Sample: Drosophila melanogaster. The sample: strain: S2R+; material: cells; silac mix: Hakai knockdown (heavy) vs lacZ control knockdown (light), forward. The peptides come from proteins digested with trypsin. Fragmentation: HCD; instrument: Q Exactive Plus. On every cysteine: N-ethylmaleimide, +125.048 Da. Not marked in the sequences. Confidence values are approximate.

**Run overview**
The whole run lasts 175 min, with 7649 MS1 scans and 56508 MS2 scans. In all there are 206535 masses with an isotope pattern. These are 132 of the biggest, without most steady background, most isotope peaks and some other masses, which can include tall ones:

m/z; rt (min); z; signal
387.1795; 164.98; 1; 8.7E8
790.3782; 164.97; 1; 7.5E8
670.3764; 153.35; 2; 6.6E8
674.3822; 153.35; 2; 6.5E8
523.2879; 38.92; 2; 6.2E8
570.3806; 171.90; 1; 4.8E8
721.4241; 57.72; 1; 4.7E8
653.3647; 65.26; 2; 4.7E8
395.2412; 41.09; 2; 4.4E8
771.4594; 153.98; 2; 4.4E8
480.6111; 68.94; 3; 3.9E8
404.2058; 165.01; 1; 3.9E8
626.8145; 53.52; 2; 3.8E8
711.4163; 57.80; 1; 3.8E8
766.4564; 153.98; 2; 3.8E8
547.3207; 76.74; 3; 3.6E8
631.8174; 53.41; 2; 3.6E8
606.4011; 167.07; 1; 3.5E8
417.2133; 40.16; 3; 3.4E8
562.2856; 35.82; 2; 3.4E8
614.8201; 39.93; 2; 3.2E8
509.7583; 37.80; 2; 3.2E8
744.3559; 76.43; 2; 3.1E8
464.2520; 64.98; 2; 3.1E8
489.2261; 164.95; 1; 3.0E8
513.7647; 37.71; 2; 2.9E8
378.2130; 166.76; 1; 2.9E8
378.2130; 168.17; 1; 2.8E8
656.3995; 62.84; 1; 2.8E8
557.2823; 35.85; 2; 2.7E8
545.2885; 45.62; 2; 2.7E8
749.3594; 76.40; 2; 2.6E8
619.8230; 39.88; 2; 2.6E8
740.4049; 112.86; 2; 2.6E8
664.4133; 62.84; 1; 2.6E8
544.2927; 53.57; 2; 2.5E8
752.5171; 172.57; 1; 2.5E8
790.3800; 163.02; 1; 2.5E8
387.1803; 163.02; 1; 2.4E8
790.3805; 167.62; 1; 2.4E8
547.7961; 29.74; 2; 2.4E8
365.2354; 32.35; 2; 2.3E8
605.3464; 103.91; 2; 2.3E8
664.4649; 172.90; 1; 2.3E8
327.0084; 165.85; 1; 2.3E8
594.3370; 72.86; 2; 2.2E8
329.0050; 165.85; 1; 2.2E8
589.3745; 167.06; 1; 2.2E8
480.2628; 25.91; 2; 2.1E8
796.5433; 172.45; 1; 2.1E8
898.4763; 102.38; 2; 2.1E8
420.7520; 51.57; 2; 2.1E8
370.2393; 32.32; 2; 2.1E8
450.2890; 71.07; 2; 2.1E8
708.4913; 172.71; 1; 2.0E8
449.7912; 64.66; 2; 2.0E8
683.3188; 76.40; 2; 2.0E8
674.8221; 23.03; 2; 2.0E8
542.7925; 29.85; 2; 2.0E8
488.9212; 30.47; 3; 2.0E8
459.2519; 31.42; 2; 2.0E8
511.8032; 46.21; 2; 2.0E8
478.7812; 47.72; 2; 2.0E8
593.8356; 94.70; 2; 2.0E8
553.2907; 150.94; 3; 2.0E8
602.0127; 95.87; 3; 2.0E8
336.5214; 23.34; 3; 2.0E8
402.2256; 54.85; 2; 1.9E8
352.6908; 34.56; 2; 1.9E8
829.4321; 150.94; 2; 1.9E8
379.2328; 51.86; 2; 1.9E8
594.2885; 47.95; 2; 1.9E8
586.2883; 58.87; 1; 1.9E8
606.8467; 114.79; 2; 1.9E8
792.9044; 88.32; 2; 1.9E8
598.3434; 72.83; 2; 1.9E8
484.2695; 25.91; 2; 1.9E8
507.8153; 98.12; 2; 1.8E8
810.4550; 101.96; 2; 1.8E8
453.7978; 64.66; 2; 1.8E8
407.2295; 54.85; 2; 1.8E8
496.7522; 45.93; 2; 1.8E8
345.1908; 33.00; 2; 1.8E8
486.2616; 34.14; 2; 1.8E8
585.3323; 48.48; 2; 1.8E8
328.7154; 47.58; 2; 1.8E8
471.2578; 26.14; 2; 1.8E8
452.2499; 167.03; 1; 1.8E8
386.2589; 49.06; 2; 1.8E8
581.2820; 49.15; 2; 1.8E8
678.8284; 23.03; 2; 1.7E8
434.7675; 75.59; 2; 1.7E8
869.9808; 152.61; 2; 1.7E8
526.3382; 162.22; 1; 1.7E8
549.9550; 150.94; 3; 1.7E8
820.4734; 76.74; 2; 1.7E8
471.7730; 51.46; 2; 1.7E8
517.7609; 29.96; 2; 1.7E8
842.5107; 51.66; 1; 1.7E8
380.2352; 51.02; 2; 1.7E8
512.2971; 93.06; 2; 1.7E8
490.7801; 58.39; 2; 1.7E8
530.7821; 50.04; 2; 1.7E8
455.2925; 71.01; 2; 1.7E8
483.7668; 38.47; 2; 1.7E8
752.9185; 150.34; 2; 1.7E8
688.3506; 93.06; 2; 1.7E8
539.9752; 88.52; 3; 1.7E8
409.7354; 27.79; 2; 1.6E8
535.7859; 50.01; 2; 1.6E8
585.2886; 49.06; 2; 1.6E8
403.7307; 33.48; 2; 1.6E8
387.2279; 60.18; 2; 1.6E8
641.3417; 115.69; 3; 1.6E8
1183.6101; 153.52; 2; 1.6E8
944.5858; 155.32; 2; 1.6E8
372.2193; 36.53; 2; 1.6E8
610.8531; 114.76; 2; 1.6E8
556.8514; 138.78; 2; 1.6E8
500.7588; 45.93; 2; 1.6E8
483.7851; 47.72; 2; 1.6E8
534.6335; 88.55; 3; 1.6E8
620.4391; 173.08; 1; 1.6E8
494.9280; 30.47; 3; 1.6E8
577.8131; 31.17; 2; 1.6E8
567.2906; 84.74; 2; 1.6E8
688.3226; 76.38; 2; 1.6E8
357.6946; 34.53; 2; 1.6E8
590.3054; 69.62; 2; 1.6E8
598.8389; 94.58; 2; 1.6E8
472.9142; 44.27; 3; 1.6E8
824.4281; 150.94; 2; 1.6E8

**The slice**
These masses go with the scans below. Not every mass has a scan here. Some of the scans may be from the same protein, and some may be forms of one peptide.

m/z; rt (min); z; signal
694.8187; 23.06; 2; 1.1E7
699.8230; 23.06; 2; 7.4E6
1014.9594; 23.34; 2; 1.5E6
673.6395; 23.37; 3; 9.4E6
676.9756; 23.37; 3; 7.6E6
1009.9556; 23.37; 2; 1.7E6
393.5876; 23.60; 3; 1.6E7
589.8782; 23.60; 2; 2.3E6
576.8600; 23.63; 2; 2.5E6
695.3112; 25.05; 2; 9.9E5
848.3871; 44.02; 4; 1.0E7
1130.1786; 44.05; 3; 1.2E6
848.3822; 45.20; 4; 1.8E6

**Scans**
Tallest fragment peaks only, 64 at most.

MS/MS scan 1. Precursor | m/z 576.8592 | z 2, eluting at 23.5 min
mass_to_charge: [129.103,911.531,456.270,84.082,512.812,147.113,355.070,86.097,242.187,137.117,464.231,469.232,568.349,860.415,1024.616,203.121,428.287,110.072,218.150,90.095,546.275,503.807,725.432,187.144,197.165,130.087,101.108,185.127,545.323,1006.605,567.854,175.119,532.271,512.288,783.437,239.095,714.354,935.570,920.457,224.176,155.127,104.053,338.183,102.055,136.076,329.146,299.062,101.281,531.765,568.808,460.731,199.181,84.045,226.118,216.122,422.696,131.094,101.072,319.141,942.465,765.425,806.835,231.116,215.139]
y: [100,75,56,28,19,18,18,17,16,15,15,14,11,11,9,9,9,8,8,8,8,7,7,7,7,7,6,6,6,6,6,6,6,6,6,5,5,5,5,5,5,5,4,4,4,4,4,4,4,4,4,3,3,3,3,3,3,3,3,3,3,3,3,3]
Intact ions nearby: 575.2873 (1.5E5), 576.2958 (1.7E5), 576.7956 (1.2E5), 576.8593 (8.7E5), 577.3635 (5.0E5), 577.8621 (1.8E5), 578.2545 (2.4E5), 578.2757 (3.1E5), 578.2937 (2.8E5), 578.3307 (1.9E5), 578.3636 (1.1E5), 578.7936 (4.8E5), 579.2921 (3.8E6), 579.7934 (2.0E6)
Marked peaks:
E-H2O immonium	84.045
K-NH3 immonium	84.082
L/I immonium	86.097
a1	101.108
E immonium	102.055
y1-H2O	129.103
y1-NH3	130.087
y1	147.113
internal LA	185.127
y2	218.150
b2-H2O	224.176
b2	242.187
y4	428.287
y8++	456.270
b9++	503.807
y9++	512.812
p-H2O++	567.854
p-NH3++	568.349
b6	725.432
y8	911.531
b8	935.570
b9	1006.605
y9	1024.616
Suggested sequence: KLPTREPLAK
Confidence in the match: leaning
Next best: none in contention
From: Complex I assembly factor Egm, mitochondrial (Egm, Q5U117), if the peptide is right

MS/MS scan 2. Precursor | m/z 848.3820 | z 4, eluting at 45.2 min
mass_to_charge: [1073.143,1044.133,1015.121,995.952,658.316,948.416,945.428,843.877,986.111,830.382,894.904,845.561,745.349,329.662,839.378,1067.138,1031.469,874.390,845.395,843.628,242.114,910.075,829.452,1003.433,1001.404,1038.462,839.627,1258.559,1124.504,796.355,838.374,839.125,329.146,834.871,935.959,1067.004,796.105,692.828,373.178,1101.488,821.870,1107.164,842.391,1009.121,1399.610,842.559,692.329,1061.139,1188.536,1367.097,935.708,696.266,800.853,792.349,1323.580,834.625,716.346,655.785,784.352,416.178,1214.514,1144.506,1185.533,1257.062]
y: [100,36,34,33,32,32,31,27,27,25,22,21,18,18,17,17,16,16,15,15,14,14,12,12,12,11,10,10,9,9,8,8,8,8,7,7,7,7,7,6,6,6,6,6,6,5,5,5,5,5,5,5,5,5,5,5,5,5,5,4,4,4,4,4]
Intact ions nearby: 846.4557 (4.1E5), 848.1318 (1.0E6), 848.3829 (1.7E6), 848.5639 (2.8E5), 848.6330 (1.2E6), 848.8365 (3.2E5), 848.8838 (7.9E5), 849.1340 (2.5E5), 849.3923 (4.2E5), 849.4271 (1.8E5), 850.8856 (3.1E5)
Marked peaks:
b3-H2O	242.114
b4-H2O	329.146
y5++	329.662
y6++	373.178
b5-H2O	416.178
b13-H2O++	655.785
y5	658.316
y6	745.349
b16-H2O++	792.349
b24+++	796.355
y15-NH3++	821.870
y15++	830.382
y23+++	838.374
b25+++	839.378
p-H2O++++	843.628
p-NH3++++	843.877
y7	874.390
y16++	894.904
y25+++	910.075
y17++	945.428
y26+++	948.416
y27+++	986.111
y18++	995.952
y8	1003.433
y28+++	1015.121
y19++	1031.469
y29+++	1044.133
y30+++	1073.143
y21++	1124.504
b23++	1144.506
b24-NH3++	1185.533
y22++	1188.536
y23++	1257.062
b25++	1258.559
b14	1399.610
Suggested sequence: ATSSSLDSQHQDAATTEGGRAESVEESPEQQ(deam)R via the M+1 peak
Confidence in the match: doubtful
Next best: ATSSSLDSQHQDAATTEGGRAESVEESPEQ(deam)QR via the M+1 peak [doubtful]
From: Complex I assembly factor Egm, mitochondrial (Egm, Q5U117), if the peptide is right

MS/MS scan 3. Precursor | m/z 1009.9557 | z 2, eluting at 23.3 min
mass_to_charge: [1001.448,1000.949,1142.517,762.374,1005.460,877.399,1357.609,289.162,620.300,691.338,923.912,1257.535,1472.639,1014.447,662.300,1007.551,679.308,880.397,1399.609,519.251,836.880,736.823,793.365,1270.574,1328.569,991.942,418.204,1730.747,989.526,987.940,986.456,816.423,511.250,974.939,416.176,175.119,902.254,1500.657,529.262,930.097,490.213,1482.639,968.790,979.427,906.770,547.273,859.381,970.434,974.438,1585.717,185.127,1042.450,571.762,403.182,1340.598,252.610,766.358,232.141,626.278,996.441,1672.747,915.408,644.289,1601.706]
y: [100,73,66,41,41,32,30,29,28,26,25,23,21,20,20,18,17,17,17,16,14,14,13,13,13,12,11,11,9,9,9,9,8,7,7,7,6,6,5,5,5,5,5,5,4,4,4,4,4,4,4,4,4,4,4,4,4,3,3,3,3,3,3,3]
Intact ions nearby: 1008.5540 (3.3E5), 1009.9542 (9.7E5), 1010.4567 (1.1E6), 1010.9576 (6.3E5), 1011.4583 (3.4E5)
Marked peaks:
y1	175.119
y2	232.141
y3	289.162
internal SSLD	403.182
b5-H2O	416.176
y4	418.204
y5	519.251
b6-H2O	529.262
b6	547.273
b11++	571.762
y6	620.300
b7-H2O	644.289
b7	662.300
y13++	679.308
y7	691.338
y14++	736.823
y8	762.374
y15++	793.365
y16++	836.880
b9-H2O	859.381
y17++	880.397
y18++	923.912
y19++	974.438
y19++ isotope	974.939
a10	986.456
b10-H2O	996.441
p-H2O++	1000.949
p-NH3++	1001.448
y10	1005.460
b10	1014.447
b11	1142.517
b12	1257.535
y12	1270.574
b13	1328.569
y13	1357.609
b14	1399.609
y14	1472.639
b15-H2O	1482.639
b15	1500.657
y15	1585.717
b16	1601.706
y16	1672.747
b17	1730.747
Suggested sequence: ATSSSLDSQHQDAATTEGGR
Confidence in the match: confident
Next best: none in contention
From: Complex I assembly factor Egm, mitochondrial (Egm, Q5U117)

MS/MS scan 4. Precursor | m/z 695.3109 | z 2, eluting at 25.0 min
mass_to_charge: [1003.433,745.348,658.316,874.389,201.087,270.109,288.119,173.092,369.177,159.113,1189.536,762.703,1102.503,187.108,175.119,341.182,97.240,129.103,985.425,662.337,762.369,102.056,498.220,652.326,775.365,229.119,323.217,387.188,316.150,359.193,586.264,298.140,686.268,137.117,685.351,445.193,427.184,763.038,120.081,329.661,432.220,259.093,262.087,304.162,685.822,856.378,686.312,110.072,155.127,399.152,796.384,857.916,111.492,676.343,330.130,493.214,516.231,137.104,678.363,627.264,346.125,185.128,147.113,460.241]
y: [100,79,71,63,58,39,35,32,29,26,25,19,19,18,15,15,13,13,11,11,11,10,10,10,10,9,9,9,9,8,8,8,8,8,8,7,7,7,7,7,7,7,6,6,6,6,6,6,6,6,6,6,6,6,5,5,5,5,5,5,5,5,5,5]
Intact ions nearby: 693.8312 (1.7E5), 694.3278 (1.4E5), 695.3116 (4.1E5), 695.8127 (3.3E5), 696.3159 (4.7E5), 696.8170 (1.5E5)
Marked peaks:
E immonium	102.056
internal SV-CO	159.113
a2	173.092
y1	175.119
internal SV	187.108
b2	201.087
internal VE	229.119
internal EE	259.093
b3-H2O	270.109
b3	288.119
internal ESV-H2O	298.140
y2	304.162
internal ESV	316.150
internal EES	346.125
a4	359.193
b4-H2O	369.177
b4	387.188
y3	432.220
internal ESVE	445.193
y8-H2O++	493.214
b5-H2O	498.220
b5	516.231
y10-H2O++	586.264
b6-H2O	627.264
y5	658.316
p-H2O++	686.312
y6	745.348
y7-H2O	856.378
y7	874.389
y8-H2O	985.425
y8	1003.433
y9	1102.503
y10	1189.536
Suggested sequence: AESVEESPEQQ(deam)R
Confidence in the match: fairly confident
Next best: AESVEESPEQ(deam)QR [doubtful]
Too few site-determining ions to place the modification firmly.
From: Complex I assembly factor Egm, mitochondrial (Egm, Q5U117)

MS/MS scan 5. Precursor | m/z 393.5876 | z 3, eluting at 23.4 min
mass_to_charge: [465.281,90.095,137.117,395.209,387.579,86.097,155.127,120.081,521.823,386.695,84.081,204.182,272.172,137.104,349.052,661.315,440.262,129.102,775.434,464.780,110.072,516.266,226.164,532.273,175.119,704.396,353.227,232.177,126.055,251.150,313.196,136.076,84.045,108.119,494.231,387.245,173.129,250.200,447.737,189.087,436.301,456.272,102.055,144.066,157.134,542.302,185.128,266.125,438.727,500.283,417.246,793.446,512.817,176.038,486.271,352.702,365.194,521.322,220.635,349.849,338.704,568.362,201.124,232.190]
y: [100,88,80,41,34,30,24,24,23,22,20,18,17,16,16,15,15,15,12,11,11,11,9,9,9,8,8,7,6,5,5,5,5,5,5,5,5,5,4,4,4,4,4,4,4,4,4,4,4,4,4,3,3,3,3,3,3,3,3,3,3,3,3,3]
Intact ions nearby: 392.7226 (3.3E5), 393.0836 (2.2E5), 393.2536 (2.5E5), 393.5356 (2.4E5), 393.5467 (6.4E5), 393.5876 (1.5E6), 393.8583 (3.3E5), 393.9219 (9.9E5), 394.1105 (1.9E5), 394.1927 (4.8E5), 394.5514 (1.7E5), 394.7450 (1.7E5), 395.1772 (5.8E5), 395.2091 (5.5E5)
Marked peaks:
E-H2O immonium	84.045
L/I immonium	86.097
E immonium	102.055
y1-H2O	137.117
y1	155.127
y2	226.164
b2-H2O	232.190
b2	250.200
p-H2O+++	387.579
y4	436.301
y8-H2O++	456.272
y8++	465.281
b9++	512.817
y9++	521.823
internal PTR(+10)EPL	704.396
Suggested sequence: K(+8)LPTR(+10)EPLAK(+8)
Confidence in the match: confident
Next best: none in contention
From: Complex I assembly factor Egm, mitochondrial (Egm, Q5U117)

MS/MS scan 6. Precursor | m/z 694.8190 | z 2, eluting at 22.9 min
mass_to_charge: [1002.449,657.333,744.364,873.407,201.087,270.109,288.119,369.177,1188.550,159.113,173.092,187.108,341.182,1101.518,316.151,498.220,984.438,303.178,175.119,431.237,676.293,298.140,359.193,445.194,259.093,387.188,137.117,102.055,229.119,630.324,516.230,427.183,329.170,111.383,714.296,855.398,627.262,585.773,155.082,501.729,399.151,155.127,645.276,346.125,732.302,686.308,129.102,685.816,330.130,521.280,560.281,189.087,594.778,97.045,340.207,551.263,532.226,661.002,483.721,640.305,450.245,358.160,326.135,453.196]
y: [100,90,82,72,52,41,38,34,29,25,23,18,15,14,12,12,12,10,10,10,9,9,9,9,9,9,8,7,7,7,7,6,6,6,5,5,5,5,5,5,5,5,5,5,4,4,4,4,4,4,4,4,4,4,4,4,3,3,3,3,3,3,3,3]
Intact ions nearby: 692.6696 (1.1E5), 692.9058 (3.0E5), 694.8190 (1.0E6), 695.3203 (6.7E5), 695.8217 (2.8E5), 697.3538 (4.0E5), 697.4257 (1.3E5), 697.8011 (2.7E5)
Relative to scan 4, the neutral mass is about 0.98 Da lighter. Recurring here: scan 4's b2, b3, b4, b5 and y1. Moved by the same mass: scan 4's y2 to 303.178, y3 to 431.237, y5 to 657.333, y6 to 744.364, y7 to 873.407.
Marked peaks:
E immonium	102.055
internal SV-CO	159.113
a2	173.092
y1	175.119
internal SV	187.108
b2	201.087
internal VE	229.119
internal EE	259.093
b3-H2O	270.109
b3	288.119
internal ESV-H2O	298.140
y2	303.178
internal ESV	316.151
internal EES	346.125
internal VEE	358.160
a4	359.193
b4-H2O	369.177
b4	387.188
y3	431.237
internal ESVE	445.194
b5-H2O	498.220
y8++	501.729
b5	516.230
y9++	551.263
y4	560.281
y10-H2O++	585.773
y10++	594.778
b6-H2O	627.262
y5-NH3	640.305
b6	645.276
y5	657.333
p-H2O++	685.816
p-NH3++	686.308
b7-H2O	714.296
b7	732.302
y6	744.364
y7-H2O	855.398
y7	873.407
y8-H2O	984.438
y8	1002.449
y9	1101.518
y10	1188.550
Suggested sequence: AESVEESPEQQR
Confidence in the match: confident
Next best: none in contention
From: Complex I assembly factor Egm, mitochondrial (Egm, Q5U117)

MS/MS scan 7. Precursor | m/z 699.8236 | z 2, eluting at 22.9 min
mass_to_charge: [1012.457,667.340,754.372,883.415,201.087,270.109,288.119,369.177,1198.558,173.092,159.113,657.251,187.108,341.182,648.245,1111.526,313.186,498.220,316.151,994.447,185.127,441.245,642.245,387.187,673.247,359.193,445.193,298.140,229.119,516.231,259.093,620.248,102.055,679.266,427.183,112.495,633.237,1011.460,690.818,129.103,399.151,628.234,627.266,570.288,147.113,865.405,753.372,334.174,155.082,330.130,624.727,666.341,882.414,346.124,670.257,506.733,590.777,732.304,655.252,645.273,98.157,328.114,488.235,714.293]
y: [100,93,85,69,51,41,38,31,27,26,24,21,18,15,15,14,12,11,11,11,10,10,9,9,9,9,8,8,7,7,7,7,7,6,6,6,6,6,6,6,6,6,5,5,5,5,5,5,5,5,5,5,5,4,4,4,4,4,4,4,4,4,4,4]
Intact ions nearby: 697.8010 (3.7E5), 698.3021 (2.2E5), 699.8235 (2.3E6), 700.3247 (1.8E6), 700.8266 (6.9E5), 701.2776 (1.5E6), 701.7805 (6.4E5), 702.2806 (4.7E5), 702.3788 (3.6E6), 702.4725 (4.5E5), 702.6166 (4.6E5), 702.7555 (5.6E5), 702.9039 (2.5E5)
Compared with scan 6, this peptide measures about 10.01 Da heavier. Shared peaks include that scan's b2, b3, b4, b5, b6 and b7. Shifted by that mass: scan 6's y1 to 185.127, y2 to 313.186, y3 to 441.245, y4 to 570.288, y5 to 667.340.
Marked peaks:
E immonium	102.055
internal SV-CO	159.113
a2	173.092
y1	185.127
internal SV	187.108
b2	201.087
internal VE	229.119
internal EE	259.093
b3-H2O	270.109
b3	288.119
internal ESV-H2O	298.140
y2	313.186
internal ESV	316.151
internal EES-H2O	328.114
internal EES	346.124
a4	359.193
b4-H2O	369.177
b4	387.187
y3	441.245
internal ESVE	445.193
a5	488.235
b5-H2O	498.220
y8++	506.733
b5	516.231
y4	570.288
y10-H2O++	590.777
b6-H2O	627.266
b6	645.273
y5	667.340
p-H2O++	690.818
b7-H2O	714.293
b7	732.304
y6	754.372
y7-H2O	865.405
y7	883.415
y8-H2O	994.447
y8	1012.457
y9	1111.526
y10	1198.558
Suggested sequence: AESVEESPEQQR(+10)
Confidence in the match: confident
Next best: none in contention
From: Complex I assembly factor Egm, mitochondrial (Egm, Q5U117)

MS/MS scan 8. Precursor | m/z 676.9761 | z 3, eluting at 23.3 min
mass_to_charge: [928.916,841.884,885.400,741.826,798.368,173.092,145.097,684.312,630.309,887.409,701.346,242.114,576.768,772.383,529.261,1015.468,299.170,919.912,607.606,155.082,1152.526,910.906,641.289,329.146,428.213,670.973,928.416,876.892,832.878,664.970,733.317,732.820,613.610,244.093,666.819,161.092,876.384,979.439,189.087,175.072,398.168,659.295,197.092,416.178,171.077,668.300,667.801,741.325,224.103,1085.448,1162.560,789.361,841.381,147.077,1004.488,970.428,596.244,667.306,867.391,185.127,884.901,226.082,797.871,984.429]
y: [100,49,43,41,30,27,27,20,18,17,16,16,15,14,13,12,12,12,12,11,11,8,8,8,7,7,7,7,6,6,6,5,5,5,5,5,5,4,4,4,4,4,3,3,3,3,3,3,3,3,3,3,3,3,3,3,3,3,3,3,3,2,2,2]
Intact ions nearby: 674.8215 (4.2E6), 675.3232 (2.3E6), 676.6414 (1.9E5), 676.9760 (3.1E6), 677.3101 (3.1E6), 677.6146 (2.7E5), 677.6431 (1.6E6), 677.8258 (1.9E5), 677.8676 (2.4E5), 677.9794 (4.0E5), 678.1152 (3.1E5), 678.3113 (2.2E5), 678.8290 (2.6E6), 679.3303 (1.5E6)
Compared with scan 3, this peptide measures about 10.01 Da heavier. Moved by the same mass: scan 3's y1 to 185.127, y3 to 299.170, y4 to 428.213, y5 to 529.261, y6 to 630.309.
Marked peaks:
a2	145.097
internal SS-CO	147.077
b2-H2O	155.082
internal TS-CO	161.092
internal TS-H2O	171.077
b2	173.092
internal SS	175.072
y1	185.127
internal TS	189.087
b3-H2O	242.114
internal QD	244.093
y3	299.170
b4-H2O	329.146
b5-H2O	416.178
y4	428.213
y5	529.261
y11++	576.768
y6	630.309
p-H2O+++	670.973
y13++	684.312
y7	701.346
y14-H2O++	732.820
y14-NH3++	733.317
y14++	741.826
y8	772.383
y15-H2O++	789.361
y15++	798.368
y16-H2O++	832.878
y16++	841.884
y17-NH3++	876.892
y17++	885.400
y9	887.409
y18-H2O++	919.912
y18++	928.916
y19-H2O++	970.428
y19++	979.439
y10	1015.468
y11	1152.526
Suggested sequence: ATSSSLDSQHQDAATTEGGR(+10)
Confidence in the match: confident
Next best: none in contention
From: Complex I assembly factor Egm, mitochondrial (Egm, Q5U117)

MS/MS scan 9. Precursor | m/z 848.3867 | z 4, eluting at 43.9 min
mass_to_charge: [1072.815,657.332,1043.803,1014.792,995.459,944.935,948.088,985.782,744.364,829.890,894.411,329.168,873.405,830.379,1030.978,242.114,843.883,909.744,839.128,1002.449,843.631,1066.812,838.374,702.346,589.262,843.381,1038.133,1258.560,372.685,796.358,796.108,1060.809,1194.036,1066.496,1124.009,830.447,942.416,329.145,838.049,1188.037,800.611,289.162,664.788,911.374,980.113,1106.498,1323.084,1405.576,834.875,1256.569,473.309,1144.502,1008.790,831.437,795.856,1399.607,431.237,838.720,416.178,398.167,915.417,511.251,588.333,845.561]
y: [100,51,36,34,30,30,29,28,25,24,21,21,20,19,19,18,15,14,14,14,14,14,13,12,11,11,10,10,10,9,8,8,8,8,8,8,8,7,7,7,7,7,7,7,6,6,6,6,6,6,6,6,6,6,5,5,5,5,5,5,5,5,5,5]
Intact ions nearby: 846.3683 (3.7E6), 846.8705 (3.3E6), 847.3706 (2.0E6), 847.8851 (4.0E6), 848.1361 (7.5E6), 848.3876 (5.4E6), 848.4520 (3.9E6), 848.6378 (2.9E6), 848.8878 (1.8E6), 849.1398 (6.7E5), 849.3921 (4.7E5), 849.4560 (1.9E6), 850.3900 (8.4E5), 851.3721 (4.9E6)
Marked peaks:
b3-H2O	242.114
b4-H2O	329.145
y5++	329.168
y6++	372.685
b5-H2O	416.178
y3	431.237
y5	657.332
b13++	664.788
y6	744.364
b24+++	796.358
y15++	829.890
y23+++	838.049
p-H2O++++	843.381
p-NH3++++	843.631
p-NH3++++ isotope	843.883
y7	873.405
y16++	894.411
y25+++	909.744
y17++	944.935
y26+++	948.088
y27+++	985.782
y18++	995.459
y8	1002.449
y28+++	1014.792
y19++	1030.978
y29+++	1043.803
y20++	1066.496
y30+++	1072.815
y31+++	1106.498
y21++	1124.009
b23++	1144.502
y22++	1188.037
b24++	1194.036
y23++	1256.569
b25++	1258.560
b26++	1323.084
b14	1399.607
Suggested sequence: ATSSSLDSQHQDAATTEGGRAESVEESPEQQR via the M+2 peak
Confidence in the match: confident
Next best: none in contention
From: Complex I assembly factor Egm, mitochondrial (Egm, Q5U117)

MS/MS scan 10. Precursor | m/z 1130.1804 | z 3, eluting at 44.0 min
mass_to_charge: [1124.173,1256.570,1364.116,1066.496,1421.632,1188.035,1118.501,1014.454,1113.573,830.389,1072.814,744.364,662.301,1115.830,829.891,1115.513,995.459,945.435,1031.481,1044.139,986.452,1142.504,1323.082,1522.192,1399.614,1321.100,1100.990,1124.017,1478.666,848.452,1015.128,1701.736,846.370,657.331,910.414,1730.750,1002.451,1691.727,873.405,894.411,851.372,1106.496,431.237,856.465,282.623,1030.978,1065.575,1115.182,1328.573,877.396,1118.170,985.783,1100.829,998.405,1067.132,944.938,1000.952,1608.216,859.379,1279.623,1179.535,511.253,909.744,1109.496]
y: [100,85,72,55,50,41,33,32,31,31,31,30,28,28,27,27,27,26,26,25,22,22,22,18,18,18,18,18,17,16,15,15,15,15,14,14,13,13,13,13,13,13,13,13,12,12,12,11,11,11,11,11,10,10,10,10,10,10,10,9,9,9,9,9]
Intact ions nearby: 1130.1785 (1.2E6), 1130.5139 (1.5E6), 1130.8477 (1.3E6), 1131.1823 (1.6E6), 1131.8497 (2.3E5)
Relative to scan 3, this peptide measures about 1369.62 Da heavier. The peaks in common include that scan's b7, b10, b11, b13, b14 and b17. Shifted by that mass, divided by the ion's charge: that scan's y13++ to 1364.116 (y25++ here), y14++ to 1421.632 (y26++ here).
Marked peaks:
y3	431.237
y5	657.331
b7	662.301
y6	744.364
y15++	829.891
y15++ isotope	830.389
b9-H2O	859.379
y7	873.405
b9	877.396
y16++	894.411
y17++	944.938
y18-H2O++	986.452
y18++	995.459
b20++	1000.952
y8	1002.451
b10	1014.454
y19++	1030.978
y19++ isotope	1031.481
y20++	1066.496
y30+++	1072.814
b22++	1100.990
y31+++	1106.496
y21++	1124.017
p-H2O+++	1124.173
b11	1142.504
y22-NH3++	1179.535
y22++	1188.035
y23++	1256.570
b26++	1323.082
b13	1328.573
y25++	1364.116
b14	1399.614
y26++	1421.632
b17	1730.750
Suggested sequence: ATSSSLDSQHQDAATTEGGRAESVEESPEQQR
Confidence in the match: confident
Next best: none in contention
From: Complex I assembly factor Egm, mitochondrial (Egm, Q5U117)

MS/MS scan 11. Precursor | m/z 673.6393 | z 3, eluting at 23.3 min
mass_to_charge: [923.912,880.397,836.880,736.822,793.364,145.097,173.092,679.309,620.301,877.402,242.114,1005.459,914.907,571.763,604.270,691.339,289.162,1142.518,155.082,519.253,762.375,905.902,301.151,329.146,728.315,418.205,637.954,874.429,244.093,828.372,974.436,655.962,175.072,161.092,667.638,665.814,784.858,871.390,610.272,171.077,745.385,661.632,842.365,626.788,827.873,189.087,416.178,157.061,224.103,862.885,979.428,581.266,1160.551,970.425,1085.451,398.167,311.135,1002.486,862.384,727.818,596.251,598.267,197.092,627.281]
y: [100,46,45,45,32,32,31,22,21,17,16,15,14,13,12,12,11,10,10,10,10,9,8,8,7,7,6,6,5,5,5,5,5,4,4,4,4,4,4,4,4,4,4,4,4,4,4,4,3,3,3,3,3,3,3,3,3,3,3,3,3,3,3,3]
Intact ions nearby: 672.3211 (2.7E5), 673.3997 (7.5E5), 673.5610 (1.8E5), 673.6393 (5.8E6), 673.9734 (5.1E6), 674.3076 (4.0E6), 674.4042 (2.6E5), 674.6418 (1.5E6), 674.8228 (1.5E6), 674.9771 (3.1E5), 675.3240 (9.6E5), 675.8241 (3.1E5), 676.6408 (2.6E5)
Same neutral mass as scan 3, in a different charge state and at about the same time. The peaks in common include that scan's y10, y13++, y14++, y15++, y16++, y17++, y18++ and y19++.
Marked peaks:
a2	145.097
b2-H2O	155.082
internal SS-H2O	157.061
internal TS-CO	161.092
internal TS-H2O	171.077
b2	173.092
internal SS	175.072
internal TS	189.087
b3-H2O	242.114
internal QD	244.093
y3	289.162
b4-H2O	329.146
b5-H2O	416.178
y4	418.205
y5	519.253
b11++	571.763
y6	620.301
y12-H2O++	626.788
y12-NH3++	627.281
p-H2O+++	667.638
y13++	679.309
y7	691.339
y14-H2O++	727.818
y14-NH3++	728.315
y14++	736.822
y8	762.375
y15-NH3++	784.858
y15++	793.364
y16-H2O++	827.873
y16-NH3++	828.372
y16++	836.880
y17-H2O++	871.390
y17++	880.397
y18-H2O++	914.907
y18++	923.912
y19++	974.436
y10	1005.459
b11	1142.518
Suggested sequence: ATSSSLDSQHQDAATTEGGR
Confidence in the match: confident
Next best: none in contention
From: Complex I assembly factor Egm, mitochondrial (Egm, Q5U117)

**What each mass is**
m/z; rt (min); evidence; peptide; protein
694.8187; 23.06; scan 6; AESVEESPEQQR; Egm
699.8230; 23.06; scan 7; AESVEESPEQQR(+10); Egm
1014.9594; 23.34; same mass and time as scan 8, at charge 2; ATSSSLDSQHQDAATTEGGR(+10); Egm
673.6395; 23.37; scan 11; ATSSSLDSQHQDAATTEGGR; Egm
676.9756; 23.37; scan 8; ATSSSLDSQHQDAATTEGGR(+10); Egm
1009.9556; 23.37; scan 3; ATSSSLDSQHQDAATTEGGR; Egm
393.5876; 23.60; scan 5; K(+8)LPTR(+10)EPLAK(+8); Egm
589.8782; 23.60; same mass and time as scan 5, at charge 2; K(+8)LPTR(+10)EPLAK(+8); Egm
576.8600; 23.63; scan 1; KLPTREPLAK (uncertain); Egm, if the peptide is right
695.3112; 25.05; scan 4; AESVEESPEQQ(deam)R (site uncertain); Egm
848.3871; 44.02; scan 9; ATSSSLDSQHQDAATTEGGRAESVEESPEQQR via the M+2 peak; Egm
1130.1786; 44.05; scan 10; ATSSSLDSQHQDAATTEGGRAESVEESPEQQR; Egm
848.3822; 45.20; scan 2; ATSSSLDSQHQDAATTEGGRAESVEESPEQQ(deam)R via the M+1 peak (only a guess); Egm, if the peptide is right

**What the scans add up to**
- Scans 3, 4, 5, 6, 7, 8, 9, 10 and 11: 4 peptides of Complex I assembly factor Egm, mitochondrial (Egm, Q5U117). These scans cover residues 30-71 of its 639 residues. Scans 1 and 2 may belong here too.